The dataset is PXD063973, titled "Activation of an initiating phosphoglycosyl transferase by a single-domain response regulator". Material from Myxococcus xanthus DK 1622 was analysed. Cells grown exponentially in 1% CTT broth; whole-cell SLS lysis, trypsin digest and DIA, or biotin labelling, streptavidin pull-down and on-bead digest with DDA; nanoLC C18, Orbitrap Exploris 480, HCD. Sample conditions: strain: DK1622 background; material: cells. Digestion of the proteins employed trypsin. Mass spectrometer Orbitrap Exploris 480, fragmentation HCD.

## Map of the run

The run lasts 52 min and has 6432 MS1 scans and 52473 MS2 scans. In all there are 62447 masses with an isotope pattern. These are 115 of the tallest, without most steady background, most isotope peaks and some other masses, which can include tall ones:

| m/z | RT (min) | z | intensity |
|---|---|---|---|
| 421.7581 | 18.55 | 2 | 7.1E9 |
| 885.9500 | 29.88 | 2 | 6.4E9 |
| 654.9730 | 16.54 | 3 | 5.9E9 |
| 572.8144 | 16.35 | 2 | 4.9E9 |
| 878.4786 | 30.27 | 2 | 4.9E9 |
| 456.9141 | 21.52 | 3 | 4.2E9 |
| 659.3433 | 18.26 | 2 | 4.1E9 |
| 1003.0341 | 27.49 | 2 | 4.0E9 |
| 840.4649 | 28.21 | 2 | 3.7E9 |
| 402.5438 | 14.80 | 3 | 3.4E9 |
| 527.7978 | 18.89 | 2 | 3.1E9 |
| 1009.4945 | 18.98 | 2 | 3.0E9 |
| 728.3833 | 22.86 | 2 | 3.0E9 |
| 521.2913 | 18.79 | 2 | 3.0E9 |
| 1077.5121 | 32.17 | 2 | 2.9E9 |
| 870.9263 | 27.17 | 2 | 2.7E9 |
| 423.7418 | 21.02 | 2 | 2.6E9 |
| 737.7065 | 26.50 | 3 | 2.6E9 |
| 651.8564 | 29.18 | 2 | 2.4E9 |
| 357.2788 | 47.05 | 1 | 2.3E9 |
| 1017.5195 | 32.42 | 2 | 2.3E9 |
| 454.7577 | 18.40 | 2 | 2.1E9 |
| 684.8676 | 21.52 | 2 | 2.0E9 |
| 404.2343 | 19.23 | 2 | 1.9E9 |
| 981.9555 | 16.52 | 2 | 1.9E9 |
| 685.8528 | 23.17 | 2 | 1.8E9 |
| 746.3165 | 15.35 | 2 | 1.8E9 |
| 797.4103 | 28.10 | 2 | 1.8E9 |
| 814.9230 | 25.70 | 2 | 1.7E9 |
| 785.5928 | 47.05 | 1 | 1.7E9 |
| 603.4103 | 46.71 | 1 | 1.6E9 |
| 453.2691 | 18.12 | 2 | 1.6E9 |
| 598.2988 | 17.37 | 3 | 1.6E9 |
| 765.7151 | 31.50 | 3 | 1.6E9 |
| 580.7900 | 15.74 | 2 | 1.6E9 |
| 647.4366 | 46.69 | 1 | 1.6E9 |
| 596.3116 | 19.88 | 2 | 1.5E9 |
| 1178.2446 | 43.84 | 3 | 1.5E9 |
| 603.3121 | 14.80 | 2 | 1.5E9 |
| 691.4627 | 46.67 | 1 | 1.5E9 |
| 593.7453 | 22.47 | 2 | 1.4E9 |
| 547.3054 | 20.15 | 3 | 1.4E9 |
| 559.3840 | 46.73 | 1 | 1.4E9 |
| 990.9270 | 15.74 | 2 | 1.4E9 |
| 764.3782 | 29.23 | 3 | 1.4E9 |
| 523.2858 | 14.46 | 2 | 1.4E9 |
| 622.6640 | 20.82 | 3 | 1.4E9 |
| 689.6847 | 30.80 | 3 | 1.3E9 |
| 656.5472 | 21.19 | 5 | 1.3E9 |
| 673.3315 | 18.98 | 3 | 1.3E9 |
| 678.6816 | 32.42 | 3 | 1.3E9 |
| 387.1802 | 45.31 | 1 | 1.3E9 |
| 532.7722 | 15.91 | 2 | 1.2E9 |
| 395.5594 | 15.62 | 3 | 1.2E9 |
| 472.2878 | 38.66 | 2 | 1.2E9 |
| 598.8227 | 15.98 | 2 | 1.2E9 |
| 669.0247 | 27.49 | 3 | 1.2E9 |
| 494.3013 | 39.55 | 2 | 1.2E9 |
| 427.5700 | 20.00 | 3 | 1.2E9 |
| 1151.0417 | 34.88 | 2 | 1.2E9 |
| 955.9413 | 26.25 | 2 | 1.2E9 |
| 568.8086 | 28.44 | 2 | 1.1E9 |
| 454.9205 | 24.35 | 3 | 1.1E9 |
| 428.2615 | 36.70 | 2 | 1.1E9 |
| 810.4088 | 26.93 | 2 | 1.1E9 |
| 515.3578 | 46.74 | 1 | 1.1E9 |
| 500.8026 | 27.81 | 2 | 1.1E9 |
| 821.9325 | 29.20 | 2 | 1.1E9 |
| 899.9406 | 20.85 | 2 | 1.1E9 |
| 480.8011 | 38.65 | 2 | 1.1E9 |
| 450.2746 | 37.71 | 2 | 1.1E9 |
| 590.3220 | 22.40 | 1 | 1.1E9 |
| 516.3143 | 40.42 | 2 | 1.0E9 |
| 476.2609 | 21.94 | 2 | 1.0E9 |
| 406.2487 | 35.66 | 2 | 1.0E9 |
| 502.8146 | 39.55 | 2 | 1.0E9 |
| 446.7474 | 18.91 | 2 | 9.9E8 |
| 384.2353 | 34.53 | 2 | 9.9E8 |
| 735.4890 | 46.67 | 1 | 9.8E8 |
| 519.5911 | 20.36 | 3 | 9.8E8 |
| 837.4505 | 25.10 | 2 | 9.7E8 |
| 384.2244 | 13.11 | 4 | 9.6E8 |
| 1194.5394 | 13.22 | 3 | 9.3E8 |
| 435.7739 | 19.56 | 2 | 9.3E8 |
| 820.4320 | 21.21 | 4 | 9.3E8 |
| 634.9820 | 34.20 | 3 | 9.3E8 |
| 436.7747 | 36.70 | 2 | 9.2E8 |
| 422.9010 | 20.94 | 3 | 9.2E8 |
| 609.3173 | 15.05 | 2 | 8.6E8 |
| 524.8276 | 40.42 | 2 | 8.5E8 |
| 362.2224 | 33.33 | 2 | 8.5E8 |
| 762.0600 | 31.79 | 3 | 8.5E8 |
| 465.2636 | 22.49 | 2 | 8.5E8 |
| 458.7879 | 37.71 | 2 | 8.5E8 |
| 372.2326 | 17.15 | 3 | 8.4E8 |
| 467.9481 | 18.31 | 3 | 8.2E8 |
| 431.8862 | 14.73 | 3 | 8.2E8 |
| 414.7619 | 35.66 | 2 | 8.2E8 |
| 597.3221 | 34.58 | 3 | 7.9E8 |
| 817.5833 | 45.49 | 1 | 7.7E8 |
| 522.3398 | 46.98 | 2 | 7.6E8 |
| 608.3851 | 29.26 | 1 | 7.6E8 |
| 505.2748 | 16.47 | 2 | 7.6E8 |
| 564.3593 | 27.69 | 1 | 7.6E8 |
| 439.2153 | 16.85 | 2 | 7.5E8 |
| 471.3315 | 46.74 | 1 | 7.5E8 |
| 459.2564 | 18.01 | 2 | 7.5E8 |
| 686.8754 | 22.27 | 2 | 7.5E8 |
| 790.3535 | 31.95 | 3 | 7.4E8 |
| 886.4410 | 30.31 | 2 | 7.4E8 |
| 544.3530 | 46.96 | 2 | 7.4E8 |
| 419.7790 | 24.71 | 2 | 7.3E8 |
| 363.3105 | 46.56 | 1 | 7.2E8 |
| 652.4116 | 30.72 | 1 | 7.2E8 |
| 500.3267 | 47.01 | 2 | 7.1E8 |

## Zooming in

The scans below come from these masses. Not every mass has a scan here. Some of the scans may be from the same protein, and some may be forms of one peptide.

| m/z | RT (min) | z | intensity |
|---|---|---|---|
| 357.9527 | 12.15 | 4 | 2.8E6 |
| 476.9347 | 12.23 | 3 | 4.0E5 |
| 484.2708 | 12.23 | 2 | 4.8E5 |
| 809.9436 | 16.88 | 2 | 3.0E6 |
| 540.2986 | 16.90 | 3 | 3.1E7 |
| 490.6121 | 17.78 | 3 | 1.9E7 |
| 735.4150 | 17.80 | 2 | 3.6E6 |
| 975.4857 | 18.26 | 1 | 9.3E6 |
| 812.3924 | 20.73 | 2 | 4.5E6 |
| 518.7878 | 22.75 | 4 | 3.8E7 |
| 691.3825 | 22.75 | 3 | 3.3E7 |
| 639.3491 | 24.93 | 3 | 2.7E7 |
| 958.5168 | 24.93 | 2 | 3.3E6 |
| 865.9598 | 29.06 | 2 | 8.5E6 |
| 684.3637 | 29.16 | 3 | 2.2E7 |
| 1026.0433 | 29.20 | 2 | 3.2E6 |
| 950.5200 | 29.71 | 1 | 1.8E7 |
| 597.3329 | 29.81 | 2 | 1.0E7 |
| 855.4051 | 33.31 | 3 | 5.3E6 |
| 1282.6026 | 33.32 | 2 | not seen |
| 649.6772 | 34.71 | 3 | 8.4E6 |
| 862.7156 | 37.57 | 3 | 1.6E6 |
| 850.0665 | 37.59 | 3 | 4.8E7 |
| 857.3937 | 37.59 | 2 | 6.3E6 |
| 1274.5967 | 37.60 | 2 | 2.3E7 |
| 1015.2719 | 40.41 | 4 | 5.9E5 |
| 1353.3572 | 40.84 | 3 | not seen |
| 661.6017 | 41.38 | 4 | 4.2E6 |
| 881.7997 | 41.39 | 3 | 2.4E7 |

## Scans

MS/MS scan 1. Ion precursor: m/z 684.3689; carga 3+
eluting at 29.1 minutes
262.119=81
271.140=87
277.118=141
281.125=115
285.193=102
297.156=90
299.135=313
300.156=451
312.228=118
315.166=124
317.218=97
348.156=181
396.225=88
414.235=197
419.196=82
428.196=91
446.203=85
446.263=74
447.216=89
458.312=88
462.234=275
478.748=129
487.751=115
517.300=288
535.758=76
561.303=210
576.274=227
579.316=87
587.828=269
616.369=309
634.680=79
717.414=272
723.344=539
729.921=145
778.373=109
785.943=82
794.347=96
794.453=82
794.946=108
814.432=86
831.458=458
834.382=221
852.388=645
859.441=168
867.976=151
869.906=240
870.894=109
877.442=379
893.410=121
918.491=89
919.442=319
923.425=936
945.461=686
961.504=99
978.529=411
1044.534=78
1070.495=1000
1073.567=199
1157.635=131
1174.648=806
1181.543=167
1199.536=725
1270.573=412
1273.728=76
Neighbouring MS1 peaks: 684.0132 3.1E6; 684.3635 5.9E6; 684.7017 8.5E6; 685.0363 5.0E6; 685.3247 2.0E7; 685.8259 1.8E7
Rank 1: GGTTFEGKVPVFNTVAEAVK, probability 0.90
Peak labels: y3 317.218 | y4 446.263 | y5 517.300 | y6 616.369 | y7 717.414 | y8 831.458 | y9 978.529 | y11 1174.648 | y11(2+) 587.828 | y12 1273.728 | y14(2+) 729.921 | y16(2+) 867.976 | y17(2+) 918.491 | b8 778.373 | b9 877.442 | b10(2+) 487.751 | b11 1073.567 | y8-NH3 814.432 | y9-NH3 961.504 | y11-NH3 1157.635 | y11-NH3(2+) 579.316 | b4-H2O 299.135 | b5-H2O 446.203 | b9-H2O 859.441 | b10-H2O(2+) 478.748 | int. GKV 285.193 | int. EGK-H2O 297.156 | int. EGK 315.166 | int. EGKV 414.235
Probably mixed in: VAEFAEFNWEK, charge 2, m/z 685.32; its peaks: b3 300.156 | y3 462.234 | y5 723.344 | y6 852.388 | y7 923.425 | y8 1070.495 | y9 1199.536 | y10 1270.573

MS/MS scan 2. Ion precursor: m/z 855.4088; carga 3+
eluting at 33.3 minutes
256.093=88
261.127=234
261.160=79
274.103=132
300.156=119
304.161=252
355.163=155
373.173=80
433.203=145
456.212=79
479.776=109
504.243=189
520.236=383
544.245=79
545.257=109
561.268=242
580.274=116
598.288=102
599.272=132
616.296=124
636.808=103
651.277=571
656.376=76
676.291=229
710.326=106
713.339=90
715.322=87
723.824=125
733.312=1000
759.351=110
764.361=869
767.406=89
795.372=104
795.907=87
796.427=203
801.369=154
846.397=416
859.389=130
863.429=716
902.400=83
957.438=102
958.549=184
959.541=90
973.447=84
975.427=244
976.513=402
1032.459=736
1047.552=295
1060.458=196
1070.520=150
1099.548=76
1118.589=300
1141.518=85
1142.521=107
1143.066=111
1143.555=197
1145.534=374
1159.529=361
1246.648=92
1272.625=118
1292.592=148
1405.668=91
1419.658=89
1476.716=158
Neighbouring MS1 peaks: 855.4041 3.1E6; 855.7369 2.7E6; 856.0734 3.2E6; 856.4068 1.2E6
Rank 1: LFNADPDTDAVIM[Oxidation]IGEIGGDAEER, probability 0.90
Peak labels: y2 304.161 | y3 433.203 | y4 504.243 | y6 676.291 | y7 733.312 | y8 846.397 | y9 975.427 | y10 1032.459 | y11 1145.534 | y12 1292.592 | y13 1405.668 | b2 261.160 | b5 561.268 | b10 1060.458 | b11 1159.529 | b12 1272.625 | b13 1419.658 | y9-H2O 957.438 | b5-NH3 544.245 | b11-H2O 1141.518 | int. IM[Oxidation] 261.127 | int. IGE 300.156 | int. PDTDAV 599.272 | b11-H2O 13C 1142.521

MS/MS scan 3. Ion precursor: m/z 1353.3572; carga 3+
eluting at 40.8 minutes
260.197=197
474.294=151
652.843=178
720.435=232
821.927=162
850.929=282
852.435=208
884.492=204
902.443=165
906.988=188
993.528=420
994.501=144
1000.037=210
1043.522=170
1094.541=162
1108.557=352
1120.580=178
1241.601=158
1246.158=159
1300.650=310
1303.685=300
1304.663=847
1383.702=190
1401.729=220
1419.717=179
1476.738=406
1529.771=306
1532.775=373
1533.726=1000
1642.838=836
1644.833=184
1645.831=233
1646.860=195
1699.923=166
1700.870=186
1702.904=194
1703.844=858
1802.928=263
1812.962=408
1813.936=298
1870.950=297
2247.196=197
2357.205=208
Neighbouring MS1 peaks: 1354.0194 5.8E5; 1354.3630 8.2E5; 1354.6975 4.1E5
Rank 1: SGTLTYEAVHQLTQLGLGQSTAVGIGGDPVNGTDFVDVLK, probability 0.90
Peak labels: y2 260.197 | y4 474.294 | y6 720.435 | y9 993.528 | y12 1303.685 | y15 1532.775 | y16 1645.831 | b12 1300.650 | b14 1529.771 | b15 1642.838 | b15(2+) 821.927 | b17 1812.962 | b17(2+) 906.988 | y33-H2O(2+) 1644.833 | b13-H2O 1383.702 | b22-NH3(2+) 1120.580

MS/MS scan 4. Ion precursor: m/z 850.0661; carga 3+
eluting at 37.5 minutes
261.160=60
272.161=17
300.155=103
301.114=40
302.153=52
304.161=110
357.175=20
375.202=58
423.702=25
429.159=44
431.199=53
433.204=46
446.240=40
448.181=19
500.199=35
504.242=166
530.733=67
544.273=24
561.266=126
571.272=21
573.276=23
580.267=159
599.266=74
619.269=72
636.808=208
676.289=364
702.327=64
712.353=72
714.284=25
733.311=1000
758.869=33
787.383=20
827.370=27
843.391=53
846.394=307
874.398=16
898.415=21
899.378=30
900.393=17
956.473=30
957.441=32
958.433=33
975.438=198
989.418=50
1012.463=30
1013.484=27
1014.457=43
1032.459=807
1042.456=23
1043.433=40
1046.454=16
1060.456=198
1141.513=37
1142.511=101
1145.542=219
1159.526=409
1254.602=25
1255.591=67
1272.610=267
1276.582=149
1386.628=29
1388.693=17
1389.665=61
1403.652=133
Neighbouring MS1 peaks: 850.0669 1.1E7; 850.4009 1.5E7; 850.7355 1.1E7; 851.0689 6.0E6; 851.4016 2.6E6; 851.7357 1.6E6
Against scan 2, this peptide measures about 16.03 Da lighter. Shared peaks include that scan's y3, y4, y6, y7, y8, y9, y10 and y11. Shifted by that mass: scan 2's b13 to 1403.652, y12 to 1276.582, y13 to 1389.665.
Rank 1: LFNADPDTDAVIMIGEIGGDAEER, probability 0.99
Peak labels: y2 304.161 | y3 433.204 | y4 504.242 | y5 619.269 | y6 676.289 | y7 733.311 | y8 846.394 | y8(2+) 423.702 | y9 975.438 | y10 1032.459 | y11 1145.542 | y11(2+) 573.276 | y12 1276.582 | y13 1389.665 | b2 261.160 | b3 375.202 | b4 446.240 | b5 561.266 | b8 874.398 | b9 989.418 | b10 1060.456 | b11 1159.526 | b12 1272.610 | b13 1403.652 | y10-H2O 1014.457 | b10-H2O 1042.456 | b10-NH3 1043.433 | b11-H2O 1141.513 | b12-H2O 1254.602 | b12-NH3 1255.591 | b13-NH3 1386.628 | int. IGE 300.155 | int. NAD 301.114 | int. MIG 302.153 | int. GEIG 357.175 | int. DPDT 429.159 | int. MIGE 431.199 | int. FNAD 448.181 | int. PDTDA 500.199 | int. PDTDAV 599.266

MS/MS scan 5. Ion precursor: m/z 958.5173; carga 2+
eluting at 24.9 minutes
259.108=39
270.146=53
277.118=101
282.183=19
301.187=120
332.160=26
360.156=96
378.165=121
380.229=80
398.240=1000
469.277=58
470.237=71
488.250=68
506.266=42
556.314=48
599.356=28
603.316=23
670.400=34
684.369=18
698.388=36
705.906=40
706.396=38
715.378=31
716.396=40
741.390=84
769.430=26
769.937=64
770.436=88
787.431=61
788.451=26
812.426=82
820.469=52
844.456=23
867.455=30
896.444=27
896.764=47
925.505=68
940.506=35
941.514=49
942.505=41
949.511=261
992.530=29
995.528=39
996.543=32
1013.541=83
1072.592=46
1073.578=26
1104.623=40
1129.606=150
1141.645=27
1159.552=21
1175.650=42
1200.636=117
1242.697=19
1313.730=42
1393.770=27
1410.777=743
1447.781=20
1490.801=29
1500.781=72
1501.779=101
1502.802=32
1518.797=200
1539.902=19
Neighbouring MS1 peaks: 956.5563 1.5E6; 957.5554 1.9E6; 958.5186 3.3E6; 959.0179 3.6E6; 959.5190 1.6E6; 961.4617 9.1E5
Rank 1: EFTKPIAGFIAGQSAPPGK, probability 0.99
Peak labels: y3 301.187 | y4 398.240 | y5 469.277 | y6 556.314 | y7 684.369 | y8 741.390 | y9 812.426 | y10 925.505 | y11 1072.592 | y12 1129.606 | y13 1200.636 | y14 1313.730 | y15 1410.777 | y16(2+) 769.937 | y17(2+) 820.469 | b2 277.118 | b3 378.165 | b4 506.266 | b5 603.316 | b6 716.396 | b7 787.431 | b8 844.456 | b10 1104.623 | b11 1175.650 | b14 1447.781 | b15 1518.797 | y4-H2O 380.229 | y15-NH3 1393.770 | b2-H2O 259.108 | b3-H2O 360.156 | b4-H2O 488.250 | b6-H2O 698.388 | b7-H2O 769.430 | b14-H2O(2+) 715.378 | b15-H2O 1500.781 | b15-NH3 1501.779 | a15 1490.801 | parent-H2O(2+) 949.511 | int. PIA 282.183 | int. PIAGFI 599.356 | y16(2+) 13C 770.436

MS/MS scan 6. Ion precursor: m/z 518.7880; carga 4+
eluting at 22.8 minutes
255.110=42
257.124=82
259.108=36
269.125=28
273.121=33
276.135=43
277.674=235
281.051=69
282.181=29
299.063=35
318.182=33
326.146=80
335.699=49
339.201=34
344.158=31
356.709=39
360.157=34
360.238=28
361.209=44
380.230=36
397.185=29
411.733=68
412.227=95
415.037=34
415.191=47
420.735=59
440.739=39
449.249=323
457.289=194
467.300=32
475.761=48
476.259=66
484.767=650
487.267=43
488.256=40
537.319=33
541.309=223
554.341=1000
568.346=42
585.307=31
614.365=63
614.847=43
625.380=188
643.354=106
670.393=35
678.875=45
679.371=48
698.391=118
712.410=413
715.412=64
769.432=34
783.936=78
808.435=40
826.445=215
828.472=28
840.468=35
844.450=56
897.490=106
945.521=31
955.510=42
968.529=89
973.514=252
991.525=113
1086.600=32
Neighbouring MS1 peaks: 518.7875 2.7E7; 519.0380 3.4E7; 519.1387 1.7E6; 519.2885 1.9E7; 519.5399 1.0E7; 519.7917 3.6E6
Relative to scan 5, the neutral mass is about 156.10 Da heavier. Recurring here: scan 5's b8. Moved by the same mass: scan 5's y3 to 457.289 (y4 here), y4 to 554.341 (y5 here), y5 to 625.380 (y6 here), y6 to 712.410 (y7 here), y7 to 840.468 (y8 here).
Rank 1: EFTKPIAGFIAGQSAPPGKR, probability 0.99
Peak labels: y3 360.238 | y4 457.289 | y5 554.341 | y5(2+) 277.674 | y6 625.380 | y7 712.410 | y7(2+) 356.709 | y8 840.468 | y8(2+) 420.735 | y9 897.490 | y9(2+) 449.249 | y10 968.529 | y10(2+) 484.767 | y11(2+) 541.309 | y11(3+) 361.209 | y12(2+) 614.847 | y13(2+) 643.354 | y14(2+) 678.875 | y16(2+) 783.936 | b8 844.450 | b9 991.525 | b16(2+) 808.435 | y5-NH3 537.319 | y8-H2O(2+) 411.733 | y8-NH3(2+) 412.227 | y9-NH3(2+) 440.739 | y10-H2O(2+) 475.761 | y10-NH3(2+) 476.259 | b2-H2O 259.108 | b3-H2O 360.157 | b5-H2O 585.307 | b6-H2O 698.391 | b7-H2O 769.432 | b8-H2O 826.445 | b9-H2O 973.514 | b10-H2O 1086.600 | int. GQS-H2O 255.110 | int. AGQ 257.124 | int. GQS 273.121 | int. AGF 276.135 | int. PIA 282.181 | int. GFI 318.182 | int. PIAG 339.201 | int. AGQS 344.158 | int. PPGK 380.230 | y14(2+) 13C 679.371

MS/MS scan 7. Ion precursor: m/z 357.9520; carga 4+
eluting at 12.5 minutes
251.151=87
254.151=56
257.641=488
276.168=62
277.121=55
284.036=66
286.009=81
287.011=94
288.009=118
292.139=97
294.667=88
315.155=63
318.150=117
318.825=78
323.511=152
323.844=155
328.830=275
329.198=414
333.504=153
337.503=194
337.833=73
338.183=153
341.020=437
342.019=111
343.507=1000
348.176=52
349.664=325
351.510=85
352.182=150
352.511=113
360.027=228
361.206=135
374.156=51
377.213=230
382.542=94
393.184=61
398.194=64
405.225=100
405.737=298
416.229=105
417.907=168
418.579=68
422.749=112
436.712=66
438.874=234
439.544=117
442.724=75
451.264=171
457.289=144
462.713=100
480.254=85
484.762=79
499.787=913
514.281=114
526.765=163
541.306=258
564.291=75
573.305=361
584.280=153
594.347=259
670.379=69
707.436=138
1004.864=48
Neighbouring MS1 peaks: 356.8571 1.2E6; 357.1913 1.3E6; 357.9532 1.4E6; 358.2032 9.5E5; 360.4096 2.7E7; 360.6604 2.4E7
Rank 1: IGIM[Oxidation]PGHIHKPGR, probability 0.99
Peak labels: y3 329.198 | y4 457.289 | y5 594.347 | y6 707.436 | y7(2+) 422.749 | y8(2+) 451.264 | y9(2+) 499.787 | y10(2+) 573.305 | y10(3+) 382.542 | y10-CH4SO(2+) 541.306 | int. PGH 292.139 | int. GIM[Oxidation] 318.150 | int. PGHI 405.225 | int. PGHIHK 670.379

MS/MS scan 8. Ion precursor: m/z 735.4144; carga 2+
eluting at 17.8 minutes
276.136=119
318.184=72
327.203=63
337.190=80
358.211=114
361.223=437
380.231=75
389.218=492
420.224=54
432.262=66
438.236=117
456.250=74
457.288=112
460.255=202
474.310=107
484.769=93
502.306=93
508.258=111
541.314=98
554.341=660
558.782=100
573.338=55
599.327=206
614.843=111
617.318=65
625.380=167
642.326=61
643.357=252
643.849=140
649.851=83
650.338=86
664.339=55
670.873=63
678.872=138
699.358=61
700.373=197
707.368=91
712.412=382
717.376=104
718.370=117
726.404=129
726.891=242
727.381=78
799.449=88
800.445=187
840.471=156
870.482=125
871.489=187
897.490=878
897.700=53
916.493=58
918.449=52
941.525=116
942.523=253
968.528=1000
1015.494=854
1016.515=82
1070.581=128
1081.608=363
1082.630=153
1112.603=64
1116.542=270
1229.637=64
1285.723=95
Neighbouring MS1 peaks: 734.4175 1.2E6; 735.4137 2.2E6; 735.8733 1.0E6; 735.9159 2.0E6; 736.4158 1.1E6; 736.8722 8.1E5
Compared with scan 6, this peptide measures about 602.31 Da lighter. The peaks in common include scan 6's y8, y9, y10, y10(2+), y11(2+), y12(2+), y13(2+) and y14(2+). Moved by the same mass: scan 6's b9 to 389.218 (b4 here).
Rank 1: IAGFIAGQSAPPGKR, probability 0.99
Peak labels: y4 457.288 | y5 554.341 | y6 625.380 | y7 712.412 | y8 840.471 | y9 897.490 | y10 968.528 | y10(2+) 484.769 | y11 1081.608 | y11(2+) 541.314 | y12(2+) 614.843 | y13 1285.723 | y13(2+) 643.357 | y14(2+) 678.872 | b4 389.218 | b5 502.306 | b6 573.338 | b10 916.493 | a4 361.223 | a5 474.310 | parent-H2O(2+) 726.404 | parent-NH3(2+) 726.891 | int. AGF 276.136 | int. GFI 318.184 | int. PPGK 380.231

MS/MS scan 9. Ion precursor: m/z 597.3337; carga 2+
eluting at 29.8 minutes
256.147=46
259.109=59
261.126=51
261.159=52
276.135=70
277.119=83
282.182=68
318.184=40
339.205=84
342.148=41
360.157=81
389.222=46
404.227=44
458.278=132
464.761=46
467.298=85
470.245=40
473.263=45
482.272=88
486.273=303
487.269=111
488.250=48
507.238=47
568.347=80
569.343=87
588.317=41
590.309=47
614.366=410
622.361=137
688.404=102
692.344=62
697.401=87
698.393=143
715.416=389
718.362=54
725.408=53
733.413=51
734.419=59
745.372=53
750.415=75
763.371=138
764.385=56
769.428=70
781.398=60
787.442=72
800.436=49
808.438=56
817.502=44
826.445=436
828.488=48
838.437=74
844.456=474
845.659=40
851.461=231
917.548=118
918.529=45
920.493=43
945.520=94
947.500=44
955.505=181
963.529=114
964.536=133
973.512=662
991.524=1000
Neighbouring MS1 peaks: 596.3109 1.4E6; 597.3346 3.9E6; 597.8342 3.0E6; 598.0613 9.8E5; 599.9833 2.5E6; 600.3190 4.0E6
Relative to scan 5, the neutral mass is about 722.37 Da lighter. Shared peaks include that scan's b2, b7 and b8. Moved by the same mass: that scan's y15 to 688.404 (y7 here).
Rank 1: EFTKPIAGFIA, probability 0.99
Peak labels: y7 688.404 | y9 917.548 | b2 277.119 | b7 787.442 | b8 844.456 | b9 991.524 | y4-H2O 389.222 | b2-H2O 259.109 | b3-H2O 360.157 | b4-H2O 488.250 | b6-H2O 698.393 | b7-H2O 769.428 | b8-H2O 826.445 | b9-H2O 973.512 | a9 963.529 | int. FI 261.159 | int. AGF 276.135 | int. PIA 282.182 | int. GFI 318.184 | int. PIAG 339.205 | int. PIAGF 486.273 | a9 13C 964.536

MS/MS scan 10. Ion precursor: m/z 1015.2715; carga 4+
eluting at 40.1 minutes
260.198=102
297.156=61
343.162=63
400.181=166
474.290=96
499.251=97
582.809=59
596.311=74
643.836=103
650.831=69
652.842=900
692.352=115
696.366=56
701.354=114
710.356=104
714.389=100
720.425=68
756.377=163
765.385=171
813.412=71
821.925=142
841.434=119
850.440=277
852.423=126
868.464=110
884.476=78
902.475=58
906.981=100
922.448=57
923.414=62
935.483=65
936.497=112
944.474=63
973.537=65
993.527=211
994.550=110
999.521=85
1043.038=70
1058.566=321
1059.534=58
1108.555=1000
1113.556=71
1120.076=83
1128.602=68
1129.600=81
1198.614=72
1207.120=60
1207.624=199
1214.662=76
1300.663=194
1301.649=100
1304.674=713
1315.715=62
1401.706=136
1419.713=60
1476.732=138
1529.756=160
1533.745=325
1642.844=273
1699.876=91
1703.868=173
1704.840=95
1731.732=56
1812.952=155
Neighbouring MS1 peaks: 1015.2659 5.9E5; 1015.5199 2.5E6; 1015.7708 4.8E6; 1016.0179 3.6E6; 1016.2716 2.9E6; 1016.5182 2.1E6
The same neutral mass as scan 3, at another charge. The peaks in common include scan 3's b15, b15(2+), b17, b17(2+), y2, y4, y6 and y9.
Rank 1: SGTLTYEAVHQLTQLGLGQSTAVGIGGDPVNGTDFVDVLK, probability 0.90
Peak labels: y2 260.198 | y4 474.290 | y6 720.425 | y8 936.497 | y9 993.527 | b9 922.448 | b12 1300.663 | b12(2+) 650.831 | b13 1401.706 | b13(2+) 701.354 | b14 1529.756 | b14(2+) 765.385 | b15 1642.844 | b15(2+) 821.925 | b16 1699.876 | b16(2+) 850.440 | b17 1812.952 | b17(2+) 906.981 | b18(2+) 935.483 | b19(2+) 999.521 | b20(2+) 1043.038 | b24(2+) 1207.120 | y12-NH3(2+) 643.836 | b13-H2O(2+) 692.352 | b14-H2O(2+) 756.377 | b15-NH3(2+) 813.412 | b16-H2O(2+) 841.434 | b22-H2O(2+) 1120.076 | b24-NH3(2+) 1198.614 | int. IGGD 343.162

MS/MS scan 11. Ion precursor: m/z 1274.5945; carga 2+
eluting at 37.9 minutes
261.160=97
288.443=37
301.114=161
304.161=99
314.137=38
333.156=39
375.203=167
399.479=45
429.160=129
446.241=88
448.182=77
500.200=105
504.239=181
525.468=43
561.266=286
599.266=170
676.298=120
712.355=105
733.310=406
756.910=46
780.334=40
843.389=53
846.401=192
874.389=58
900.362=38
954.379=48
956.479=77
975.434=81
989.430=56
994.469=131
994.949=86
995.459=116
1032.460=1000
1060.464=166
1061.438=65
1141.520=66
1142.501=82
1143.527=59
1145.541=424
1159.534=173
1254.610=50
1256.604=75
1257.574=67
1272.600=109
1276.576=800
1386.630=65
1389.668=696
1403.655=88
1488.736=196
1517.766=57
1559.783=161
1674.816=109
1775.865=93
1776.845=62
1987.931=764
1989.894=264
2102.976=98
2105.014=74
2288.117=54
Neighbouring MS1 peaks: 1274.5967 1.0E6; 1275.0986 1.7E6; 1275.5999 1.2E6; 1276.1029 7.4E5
Same neutral mass as scan 4, at another charge and at about the same time. Shared peaks include that scan's y6, y7, y8, y9, y10, y11, y12 and y13.
Rank 1: LFNADPDTDAVIMIGEIGGDAEER, probability 0.99
Peak labels: y2 304.161 | y4 504.239 | y6 676.298 | y7 733.310 | y8 846.401 | y9 975.434 | y10 1032.460 | y11 1145.541 | y12 1276.576 | y13 1389.668 | y14 1488.736 | y15 1559.783 | y16 1674.816 | y17 1775.865 | y19 1987.931 | y19(2+) 994.469 | y20 2102.976 | b2 261.160 | b3 375.203 | b4 446.241 | b5 561.266 | b8 874.389 | b9 989.430 | b10 1060.464 | b11 1159.534 | b12 1272.600 | b13 1403.655 | b11-H2O 1141.520 | b11-NH3 1142.501 | b12-H2O 1254.610 | b13-NH3 1386.630 | int. NAD 301.114 | int. PDT 314.137 | int. FNA 333.156 | int. DPDT 429.160 | int. FNAD 448.182 | int. PDTDA 500.200 | int. PDTDAV 599.266

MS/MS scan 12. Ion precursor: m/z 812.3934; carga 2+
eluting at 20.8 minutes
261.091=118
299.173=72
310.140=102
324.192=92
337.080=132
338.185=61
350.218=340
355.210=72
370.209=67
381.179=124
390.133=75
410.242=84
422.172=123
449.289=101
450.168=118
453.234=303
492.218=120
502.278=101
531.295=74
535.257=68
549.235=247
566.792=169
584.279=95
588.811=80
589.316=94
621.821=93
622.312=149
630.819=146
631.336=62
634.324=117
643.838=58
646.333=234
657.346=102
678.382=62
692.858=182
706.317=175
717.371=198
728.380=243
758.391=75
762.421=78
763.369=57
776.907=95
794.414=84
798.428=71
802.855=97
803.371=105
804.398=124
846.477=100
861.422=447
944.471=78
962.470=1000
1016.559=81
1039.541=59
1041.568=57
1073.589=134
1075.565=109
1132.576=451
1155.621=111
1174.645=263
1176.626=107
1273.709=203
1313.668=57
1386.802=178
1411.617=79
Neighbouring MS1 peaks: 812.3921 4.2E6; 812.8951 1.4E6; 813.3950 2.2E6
Rank 1: VLC[Trioxidation]QGITGSAGSFHAK, probability 0.90
Peak labels: y3 355.210 | y4 502.278 | y5 589.316 | y6 646.333 | y7 717.371 | y8 804.398 | y9 861.422 | y10 962.470 | y11 1075.565 | y12 1132.576 | y12(2+) 566.792 | y13(2+) 630.819 | y14 1411.617 | y14(2+) 706.317 | b4 492.218 | b5 549.235 | b7 763.369 | y3-NH3 338.185 | y10-H2O 944.471 | y13-H2O(2+) 621.821 | y13-NH3(2+) 622.312 | b8-NH3 803.371 | int. QGI 299.173 | int. C[Trioxidation]QG 337.080 | int. LC[Trioxidation]QG 450.168

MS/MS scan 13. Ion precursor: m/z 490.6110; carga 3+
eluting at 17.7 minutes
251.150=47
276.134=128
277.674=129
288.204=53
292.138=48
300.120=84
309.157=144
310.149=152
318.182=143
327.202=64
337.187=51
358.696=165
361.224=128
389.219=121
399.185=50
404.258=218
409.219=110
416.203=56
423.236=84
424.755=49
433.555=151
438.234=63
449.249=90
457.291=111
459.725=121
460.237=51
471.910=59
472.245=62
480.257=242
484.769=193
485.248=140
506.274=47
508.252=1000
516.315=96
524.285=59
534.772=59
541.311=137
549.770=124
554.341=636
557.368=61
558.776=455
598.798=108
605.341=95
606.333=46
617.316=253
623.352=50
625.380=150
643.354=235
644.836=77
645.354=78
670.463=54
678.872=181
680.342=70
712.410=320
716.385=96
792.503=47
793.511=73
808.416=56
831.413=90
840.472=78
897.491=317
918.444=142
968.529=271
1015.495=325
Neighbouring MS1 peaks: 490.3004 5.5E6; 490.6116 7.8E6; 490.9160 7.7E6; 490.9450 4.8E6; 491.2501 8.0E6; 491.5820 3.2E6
Same neutral mass as scan 8, at another charge and at about the same time. Recurring here: that scan's y7, y8, y9, y10, y10(2+), y11(2+), y13(2+) and y14(2+).
Rank 1: IAGFIAGQSAPPGKR, probability 0.99
Peak labels: y4 457.291 | y5 554.341 | y5(2+) 277.674 | y6 625.380 | y7 712.410 | y8 840.472 | y9 897.491 | y9(2+) 449.249 | y10 968.529 | y10(2+) 484.769 | y11(2+) 541.311 | y13(2+) 643.354 | y14(2+) 678.872 | b4 389.219 | y12-NH3(2+) 606.333 | a4 361.224 | int. AGF 276.134 | int. GFI 318.182

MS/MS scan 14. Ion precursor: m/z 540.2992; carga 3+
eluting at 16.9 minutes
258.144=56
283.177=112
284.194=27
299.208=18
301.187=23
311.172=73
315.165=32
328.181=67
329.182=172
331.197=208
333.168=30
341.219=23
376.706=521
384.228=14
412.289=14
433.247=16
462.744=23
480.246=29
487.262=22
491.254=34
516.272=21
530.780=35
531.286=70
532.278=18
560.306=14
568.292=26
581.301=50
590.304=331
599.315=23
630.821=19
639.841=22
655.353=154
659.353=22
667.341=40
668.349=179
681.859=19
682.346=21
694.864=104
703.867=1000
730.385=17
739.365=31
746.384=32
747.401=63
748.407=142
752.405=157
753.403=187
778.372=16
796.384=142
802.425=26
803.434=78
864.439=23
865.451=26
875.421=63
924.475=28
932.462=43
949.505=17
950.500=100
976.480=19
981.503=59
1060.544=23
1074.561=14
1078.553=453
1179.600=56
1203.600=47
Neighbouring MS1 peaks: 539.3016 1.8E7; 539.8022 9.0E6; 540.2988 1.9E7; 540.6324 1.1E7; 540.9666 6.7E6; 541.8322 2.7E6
Rank 1: LVAGVTPGKGGTTFEGK, probability 0.99
Peak labels: y4 480.246 | y6 682.346 | y7 739.365 | y8 796.384 | y9 924.475 | y9(2+) 462.744 | y10 981.503 | y10(2+) 491.254 | y11 1078.553 | y12 1179.600 | y12(2+) 590.304 | y13(2+) 639.841 | y14(2+) 668.349 | y15(2+) 703.867 | y16(2+) 753.403 | b3 284.194 | b4 341.219 | y3-H2O 315.165 | y8-H2O 778.372 | y11-H2O 1060.544 | y11-H2O(2+) 530.780 | y15-H2O(2+) 694.864 | int. GVT 258.144 | int. PGK 283.177 | int. AGVT 329.182 | int. TPGK 384.228

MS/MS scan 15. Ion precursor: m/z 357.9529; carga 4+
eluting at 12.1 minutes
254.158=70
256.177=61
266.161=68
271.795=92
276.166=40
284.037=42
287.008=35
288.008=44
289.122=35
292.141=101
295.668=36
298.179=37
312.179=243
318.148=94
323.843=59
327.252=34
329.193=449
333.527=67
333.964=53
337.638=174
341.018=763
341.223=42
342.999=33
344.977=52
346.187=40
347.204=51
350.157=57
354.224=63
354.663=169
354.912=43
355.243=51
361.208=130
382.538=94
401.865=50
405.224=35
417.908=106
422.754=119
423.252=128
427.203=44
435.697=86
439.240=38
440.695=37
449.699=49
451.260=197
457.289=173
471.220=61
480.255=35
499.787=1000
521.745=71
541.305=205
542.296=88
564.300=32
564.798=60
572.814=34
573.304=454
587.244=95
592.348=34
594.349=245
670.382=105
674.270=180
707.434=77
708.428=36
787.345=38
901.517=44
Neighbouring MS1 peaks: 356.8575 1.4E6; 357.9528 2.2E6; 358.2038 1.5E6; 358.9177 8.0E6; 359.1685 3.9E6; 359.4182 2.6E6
Same precursor as scan 7 and at about the same time. Shared peaks include that scan's y4, y5, y6, y7(2+), y8(2+), y9(2+), y10(2+) and y10(3+).
Rank 1: IGIM[Oxidation]PGHIHKPGR, probability 0.99
Peak labels: y3 329.193 | y4 457.289 | y5 594.349 | y6 707.434 | y6(2+) 354.224 | y7(2+) 422.754 | y8 901.517 | y8(2+) 451.260 | y9(2+) 499.787 | y9(3+) 333.527 | y10(2+) 573.304 | y10(3+) 382.538 | y12(3+) 439.240 | y10-CH4SO(2+) 541.305 | b10-NH3(2+) 542.296 | int. HK 266.161 | int. PGH 292.141 | int. GIM[Oxidation] 318.148 | int. PGHI 405.224 | int. PGHIHK 670.382 | y7(2+) 13C 423.252

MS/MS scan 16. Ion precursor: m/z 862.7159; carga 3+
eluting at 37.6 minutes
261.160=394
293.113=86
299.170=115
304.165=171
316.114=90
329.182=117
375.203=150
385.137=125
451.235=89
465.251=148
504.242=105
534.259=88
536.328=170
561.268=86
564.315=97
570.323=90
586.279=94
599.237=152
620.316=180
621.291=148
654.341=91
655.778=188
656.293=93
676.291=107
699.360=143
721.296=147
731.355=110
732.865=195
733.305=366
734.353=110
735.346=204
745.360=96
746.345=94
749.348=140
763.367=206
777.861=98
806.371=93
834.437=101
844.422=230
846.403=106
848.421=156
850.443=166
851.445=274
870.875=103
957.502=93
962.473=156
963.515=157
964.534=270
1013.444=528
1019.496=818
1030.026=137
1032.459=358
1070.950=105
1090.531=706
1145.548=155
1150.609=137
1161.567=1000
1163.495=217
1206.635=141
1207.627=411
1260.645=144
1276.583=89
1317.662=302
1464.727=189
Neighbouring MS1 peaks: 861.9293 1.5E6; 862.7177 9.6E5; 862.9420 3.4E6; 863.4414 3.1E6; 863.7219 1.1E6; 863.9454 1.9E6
Relative to scan 4, the neutral mass is about 37.95 Da heavier. Recurring here: scan 4's y2, y4, y6, y7, y8, y10, y11 and y12.
Rank 1: LFNADPDTDAVIMIGEIGGDAEER plus a calcium ion in place of two protons (+37.947 Da), site not determined, probability 0.90
Peak labels: y2 304.165 | y4 504.242 | y6 676.291 | y7 733.305 | y8 846.403 | y10 1032.459 | y11 1145.548 | y12 1276.583 | y19(2+) 1013.444 | y20(2+) 1070.950 | y22(2+) 1163.495 | b2 261.160 | b3 375.203 | b5 561.268 | int. DAE 316.114

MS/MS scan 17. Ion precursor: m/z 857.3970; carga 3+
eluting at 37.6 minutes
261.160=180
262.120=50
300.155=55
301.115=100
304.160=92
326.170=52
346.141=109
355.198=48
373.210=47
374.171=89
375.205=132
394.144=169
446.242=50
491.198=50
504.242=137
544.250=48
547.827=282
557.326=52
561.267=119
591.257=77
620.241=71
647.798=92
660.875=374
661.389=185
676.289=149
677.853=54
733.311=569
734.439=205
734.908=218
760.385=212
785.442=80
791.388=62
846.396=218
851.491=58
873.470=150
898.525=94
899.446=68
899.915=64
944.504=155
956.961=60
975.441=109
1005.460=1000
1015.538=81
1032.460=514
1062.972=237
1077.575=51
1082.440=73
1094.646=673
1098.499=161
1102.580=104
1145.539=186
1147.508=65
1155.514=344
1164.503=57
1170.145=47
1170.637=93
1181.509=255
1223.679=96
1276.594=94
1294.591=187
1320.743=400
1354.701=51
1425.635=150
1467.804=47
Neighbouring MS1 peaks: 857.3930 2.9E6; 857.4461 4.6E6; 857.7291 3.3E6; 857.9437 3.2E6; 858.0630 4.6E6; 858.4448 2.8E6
Against scan 4, this peptide measures about 21.99 Da heavier. Shared peaks include scan 4's y4, y6, y7, y8, y9, y10, y11 and y12. Moved by the same mass: scan 4's b10 to 1082.440, b11 to 1181.509, b12 to 1294.591, b13 to 1425.635.
Rank 1: LFNADPDTDAVIMIGEIGGDAEER and a sodium ion in place of a proton (+21.982 Da), position not fixed by the fragments, probability 0.90
Peak labels: y2 304.160 | y4 504.242 | y6 676.289 | y7 733.311 | y8 846.396 | y9 975.441 | y10 1032.460 | y11 1145.539 | y12 1276.594 | y19(2+) 1005.460 | y20(2+) 1062.972 | y21(2+) 1098.499 | y22(2+) 1155.514 | b2 261.160 | b3 375.205 | b4 446.242 | b5 561.267 | b10 1082.440 | b11 1181.509 | b12 1294.591 | b13 1425.635 | int. FN 262.120 | int. IGE 300.155 | int. NAD 301.115

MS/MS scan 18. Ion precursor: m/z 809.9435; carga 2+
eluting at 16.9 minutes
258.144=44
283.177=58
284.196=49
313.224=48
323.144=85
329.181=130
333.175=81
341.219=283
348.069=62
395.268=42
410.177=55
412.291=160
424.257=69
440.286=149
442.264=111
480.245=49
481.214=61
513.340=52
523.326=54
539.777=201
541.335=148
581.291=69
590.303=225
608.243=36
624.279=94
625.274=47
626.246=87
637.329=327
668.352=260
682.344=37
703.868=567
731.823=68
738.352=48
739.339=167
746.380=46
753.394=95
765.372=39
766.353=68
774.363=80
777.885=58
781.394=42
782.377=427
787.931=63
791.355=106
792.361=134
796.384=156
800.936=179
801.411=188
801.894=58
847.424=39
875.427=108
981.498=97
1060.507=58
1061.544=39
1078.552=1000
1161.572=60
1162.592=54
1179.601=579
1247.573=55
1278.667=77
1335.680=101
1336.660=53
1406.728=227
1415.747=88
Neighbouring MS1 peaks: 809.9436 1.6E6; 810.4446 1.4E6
Same neutral mass as scan 14, at another charge and at about the same time. Shared peaks include scan 14's y8, y10, y11, y12, y12(2+), y14(2+), y15(2+) and y16(2+).
Rank 1: LVAGVTPGKGGTTFEGK, probability 0.99
Peak labels: y3 333.175 | y4 480.245 | y5 581.291 | y6 682.344 | y8 796.384 | y10 981.498 | y11 1078.552 | y11(2+) 539.777 | y12 1179.601 | y12(2+) 590.303 | y13 1278.667 | y14 1335.680 | y14(2+) 668.352 | y15 1406.728 | y15(2+) 703.868 | y16(2+) 753.394 | b3 284.196 | b4 341.219 | b5 440.286 | b6 541.335 | b15 1415.747 | y12-H2O 1161.572 | b6-H2O 523.326 | a4 313.224 | a5 412.291 | a6 513.340 | parent-H2O(2+) 800.936 | int. GVT 258.144 | int. PGK 283.177 | int. AGVT 329.181

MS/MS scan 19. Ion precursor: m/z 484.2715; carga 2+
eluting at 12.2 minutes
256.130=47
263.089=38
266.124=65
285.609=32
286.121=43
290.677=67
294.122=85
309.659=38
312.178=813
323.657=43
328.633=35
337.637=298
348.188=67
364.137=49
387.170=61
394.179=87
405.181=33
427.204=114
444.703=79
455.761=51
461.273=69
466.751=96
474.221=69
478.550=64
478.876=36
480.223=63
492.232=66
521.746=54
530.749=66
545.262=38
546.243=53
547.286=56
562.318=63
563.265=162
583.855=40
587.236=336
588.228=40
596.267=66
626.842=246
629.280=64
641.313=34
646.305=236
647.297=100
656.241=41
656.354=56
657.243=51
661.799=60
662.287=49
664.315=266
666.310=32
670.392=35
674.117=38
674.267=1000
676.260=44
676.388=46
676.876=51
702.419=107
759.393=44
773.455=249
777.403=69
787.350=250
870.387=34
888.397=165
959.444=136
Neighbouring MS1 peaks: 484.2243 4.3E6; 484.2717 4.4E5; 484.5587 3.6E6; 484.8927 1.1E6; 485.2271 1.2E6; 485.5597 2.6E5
Rank 1: GHAGAIISGGK, probability 0.80; alternatively another sequence or form, probability 0.20
Peak labels: y4 348.188 | y5 461.273 | y8 702.419 | y9 773.455 | y10(2+) 455.761 | b3 266.124 | b5 394.179

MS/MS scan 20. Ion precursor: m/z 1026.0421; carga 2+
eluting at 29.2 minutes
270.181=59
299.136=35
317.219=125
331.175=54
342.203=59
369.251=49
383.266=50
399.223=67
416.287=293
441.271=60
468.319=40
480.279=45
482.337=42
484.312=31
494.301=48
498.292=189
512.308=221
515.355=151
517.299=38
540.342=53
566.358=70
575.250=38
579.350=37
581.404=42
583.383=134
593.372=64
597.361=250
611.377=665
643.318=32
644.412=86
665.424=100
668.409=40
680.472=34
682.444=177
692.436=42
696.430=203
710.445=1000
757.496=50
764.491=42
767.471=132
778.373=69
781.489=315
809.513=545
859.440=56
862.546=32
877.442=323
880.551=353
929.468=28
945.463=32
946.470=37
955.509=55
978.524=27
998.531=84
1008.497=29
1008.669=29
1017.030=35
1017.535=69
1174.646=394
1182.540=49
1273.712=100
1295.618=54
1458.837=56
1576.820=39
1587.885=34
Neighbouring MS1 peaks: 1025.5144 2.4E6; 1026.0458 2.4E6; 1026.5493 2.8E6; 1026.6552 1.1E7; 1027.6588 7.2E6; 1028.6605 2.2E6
Same neutral mass as scan 1, in a different charge state and at about the same time. Shared peaks include that scan's b8, b9, y3, y5, y9, y11 and y12.
Rank 1: GGTTFEGKVPVFNTVAEAVK, probability 0.90
Peak labels: y3 317.219 | y5 517.299 | y9 978.524 | y11 1174.646 | y12 1273.712 | y14 1458.837 | y15 1587.885 | b8 778.373 | b9 877.442 | b4-H2O 299.136 | b6-H2O 575.250 | b9-H2O 859.440 | parent-H2O(2+) 1017.030 | parent-NH3(2+) 1017.535

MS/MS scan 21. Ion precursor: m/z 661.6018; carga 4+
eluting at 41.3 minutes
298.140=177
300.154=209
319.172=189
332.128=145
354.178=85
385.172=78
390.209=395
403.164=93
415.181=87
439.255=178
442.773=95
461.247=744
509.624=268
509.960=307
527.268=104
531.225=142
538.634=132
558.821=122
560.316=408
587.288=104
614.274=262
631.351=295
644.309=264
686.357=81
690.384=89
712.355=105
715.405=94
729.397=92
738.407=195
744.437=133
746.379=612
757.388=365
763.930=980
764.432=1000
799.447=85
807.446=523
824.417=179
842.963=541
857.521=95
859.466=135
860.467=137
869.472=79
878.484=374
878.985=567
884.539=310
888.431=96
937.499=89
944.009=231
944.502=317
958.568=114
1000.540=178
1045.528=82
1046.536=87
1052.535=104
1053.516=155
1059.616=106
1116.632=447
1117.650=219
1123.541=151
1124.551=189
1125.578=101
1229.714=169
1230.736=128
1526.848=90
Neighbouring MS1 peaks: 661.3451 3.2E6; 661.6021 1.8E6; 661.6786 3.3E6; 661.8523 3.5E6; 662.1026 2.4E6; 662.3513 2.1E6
Rank 1: AMEAAGILMAASPAELGTTLQEALKR, probability 0.99
Peak labels: y6 744.437 | y7 857.521 | y8 958.568 | y9 1059.616 | y10 1116.632 | y10(2+) 558.821 | y11 1229.714 | y13(2+) 715.405 | y14 1526.848 | y14(2+) 763.930 | y14(3+) 509.624 | y15(2+) 807.446 | y15(3+) 538.634 | y16(2+) 842.963 | y17(2+) 878.484 | y18(2+) 944.009 | y19(2+) 1000.540 | b3 332.128 | b4 403.164 | b6 531.225 | b7 644.309 | b8 757.388 | b9 888.431 | y17-H2O(2+) 869.472 | a8 729.397 | int. PAE 298.140 | int. ELG 300.154 | int. SPAE 385.172 | y14(3+) 13C 509.960 | y14(2+) 13C 764.432 | y17(2+) 13C 878.985

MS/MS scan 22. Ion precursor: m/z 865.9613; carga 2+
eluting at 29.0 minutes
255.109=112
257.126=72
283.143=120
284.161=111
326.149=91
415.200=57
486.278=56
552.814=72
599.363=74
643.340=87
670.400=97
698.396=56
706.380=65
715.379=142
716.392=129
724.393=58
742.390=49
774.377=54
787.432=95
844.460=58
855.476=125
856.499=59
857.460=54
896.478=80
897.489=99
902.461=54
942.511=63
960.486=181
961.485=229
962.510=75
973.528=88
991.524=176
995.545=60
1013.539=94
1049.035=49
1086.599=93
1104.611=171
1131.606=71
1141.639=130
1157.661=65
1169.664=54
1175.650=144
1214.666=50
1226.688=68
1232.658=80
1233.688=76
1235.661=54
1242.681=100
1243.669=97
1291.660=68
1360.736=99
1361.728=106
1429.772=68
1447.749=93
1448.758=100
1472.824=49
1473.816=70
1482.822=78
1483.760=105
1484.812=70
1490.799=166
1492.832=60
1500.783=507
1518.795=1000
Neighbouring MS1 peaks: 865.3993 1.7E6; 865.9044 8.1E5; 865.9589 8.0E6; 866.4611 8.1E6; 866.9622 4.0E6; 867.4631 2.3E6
Against scan 5, the neutral mass is about 185.11 Da lighter. Shared peaks include that scan's b6, b7, b8, b10, b11, b14 and b15. Shifted by that mass: scan 5's y5 to 284.161 (y3 here).
Rank 1: EFTKPIAGFIAGQSAPP, probability 0.99
Peak labels: y3 284.161 | b6 716.392 | b7 787.432 | b8 844.460 | b9 991.524 | b10 1104.611 | b10(2+) 552.814 | b11 1175.650 | b12 1232.658 | b13 1360.736 | b14 1447.749 | b14(2+) 724.393 | b15 1518.795 | b6-H2O 698.396 | b9-H2O 973.528 | b10-H2O 1086.599 | b12-H2O 1214.666 | b14-H2O 1429.772 | b14-H2O(2+) 715.379 | b15-H2O 1500.783 | a15 1490.799 | parent-NH3(2+) 857.460 | int. AGQ 257.126 | b13 13C 1361.728 | b14 13C 1448.758

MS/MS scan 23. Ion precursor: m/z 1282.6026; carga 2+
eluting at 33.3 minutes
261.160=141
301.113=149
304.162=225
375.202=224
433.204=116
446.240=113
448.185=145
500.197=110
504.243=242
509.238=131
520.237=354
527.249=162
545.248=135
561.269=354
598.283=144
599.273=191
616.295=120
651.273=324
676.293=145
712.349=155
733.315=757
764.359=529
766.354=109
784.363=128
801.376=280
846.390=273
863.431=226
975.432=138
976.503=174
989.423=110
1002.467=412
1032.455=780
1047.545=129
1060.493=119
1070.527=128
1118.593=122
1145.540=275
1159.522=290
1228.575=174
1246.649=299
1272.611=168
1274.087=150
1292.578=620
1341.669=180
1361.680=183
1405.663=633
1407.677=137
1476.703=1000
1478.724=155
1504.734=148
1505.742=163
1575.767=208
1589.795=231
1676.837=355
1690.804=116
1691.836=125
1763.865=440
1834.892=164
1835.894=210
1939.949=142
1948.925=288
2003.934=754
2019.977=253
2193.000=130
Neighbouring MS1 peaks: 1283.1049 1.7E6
The same neutral mass as scan 2, at another charge and at about the same time. The peaks in common include scan 2's y6, y7, y8, y9, y10, y11, y12 and y13.
Rank 1: LFNADPDTDAVIM[Oxidation]IGEIGGDAEER, probability 0.90
Peak labels: y2 304.162 | y3 433.204 | y4 504.243 | y6 676.293 | y7 733.315 | y8 846.390 | y9 975.432 | y10 1032.455 | y11 1145.540 | y12 1292.578 | y13 1405.663 | y14 1504.734 | y15 1575.767 | y16 1690.804 | y19 2003.934 | y19(2+) 1002.467 | b2 261.160 | b3 375.202 | b4 446.240 | b5 561.269 | b9 989.423 | b11 1159.522 | b12 1272.611 | y12-CH4SO 1228.575 | y13-CH4SO 1341.669 | parent-NH3(2+) 1274.087 | int. NAD 301.113 | int. FNAD 448.185 | int. PDTDA 500.197 | y14 13C 1505.742

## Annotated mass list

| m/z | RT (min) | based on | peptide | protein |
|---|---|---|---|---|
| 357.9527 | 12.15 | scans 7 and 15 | IGIM[Oxidation]PGHIHKPGR | sucD |
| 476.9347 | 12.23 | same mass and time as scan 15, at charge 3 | IGIM[Oxidation]PGHIHKPGR | sucD |
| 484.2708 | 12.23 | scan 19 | GHAGAIISGGK (uncertain) | sucD, if the peptide is right |
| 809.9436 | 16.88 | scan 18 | LVAGVTPGKGGTTFEGK | sucD |
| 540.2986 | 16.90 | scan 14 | LVAGVTPGKGGTTFEGK | sucD |
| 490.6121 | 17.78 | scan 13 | IAGFIAGQSAPPGKR | sucD |
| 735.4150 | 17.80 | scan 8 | IAGFIAGQSAPPGKR | sucD |
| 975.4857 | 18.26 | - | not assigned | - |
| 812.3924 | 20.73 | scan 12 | VLC[Trioxidation]QGITGSAGSFHAK | sucD |
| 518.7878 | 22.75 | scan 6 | EFTKPIAGFIAGQSAPPGKR | sucD |
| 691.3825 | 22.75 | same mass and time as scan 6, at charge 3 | EFTKPIAGFIAGQSAPPGKR | sucD |
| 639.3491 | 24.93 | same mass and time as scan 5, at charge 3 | EFTKPIAGFIAGQSAPPGK | sucD |
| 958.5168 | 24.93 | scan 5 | EFTKPIAGFIAGQSAPPGK | sucD |
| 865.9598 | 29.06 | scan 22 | EFTKPIAGFIAGQSAPP | sucD |
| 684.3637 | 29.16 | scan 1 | GGTTFEGKVPVFNTVAEAVK | sucD |
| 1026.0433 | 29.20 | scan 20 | GGTTFEGKVPVFNTVAEAVK | sucD |
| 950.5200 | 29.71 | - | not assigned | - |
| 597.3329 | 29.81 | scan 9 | EFTKPIAGFIA | sucD |
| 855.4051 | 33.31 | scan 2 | LFNADPDTDAVIM[Oxidation]IGEIGGDAEER | sucD |
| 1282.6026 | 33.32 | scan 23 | LFNADPDTDAVIM[Oxidation]IGEIGGDAEER | sucD |
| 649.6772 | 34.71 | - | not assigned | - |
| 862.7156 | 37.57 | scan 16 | LFNADPDTDAVIMIGEIGGDAEER + a calcium ion in place of two protons (+37.947 Da) (site open) | sucD |
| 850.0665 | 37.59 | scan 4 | LFNADPDTDAVIMIGEIGGDAEER | sucD |
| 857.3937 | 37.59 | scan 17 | LFNADPDTDAVIMIGEIGGDAEER, carrying a sodium ion in place of a proton (+21.982 Da) at an undetermined site | sucD |
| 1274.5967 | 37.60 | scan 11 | LFNADPDTDAVIMIGEIGGDAEER | sucD |
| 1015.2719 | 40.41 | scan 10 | SGTLTYEAVHQLTQLGLGQSTAVGIGGDPVNGTDFVDVLK | sucD |
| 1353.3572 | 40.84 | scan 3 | SGTLTYEAVHQLTQLGLGQSTAVGIGGDPVNGTDFVDVLK | sucD |
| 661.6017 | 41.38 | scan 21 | AMEAAGILMAASPAELGTTLQEALKR | sucD |
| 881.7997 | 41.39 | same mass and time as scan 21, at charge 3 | AMEAAGILMAASPAELGTTLQEALKR | sucD |

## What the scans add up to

- Scans 1, 2, 3, 4, 5, 6, 7, 8, 9, 10, 11, 12, 13, 14, 15, 16, 17, 18, 20, 21, 22 and 23: 12 peptides of Succinate--CoA ligase [ADP-forming] subunit alpha (sucD, Q1D6I8). These scans cover residues 11-26, 35-63, 138-150, 157-220, 228-247 and 268-293 of its 299 residues. Scan 19 may belong here too.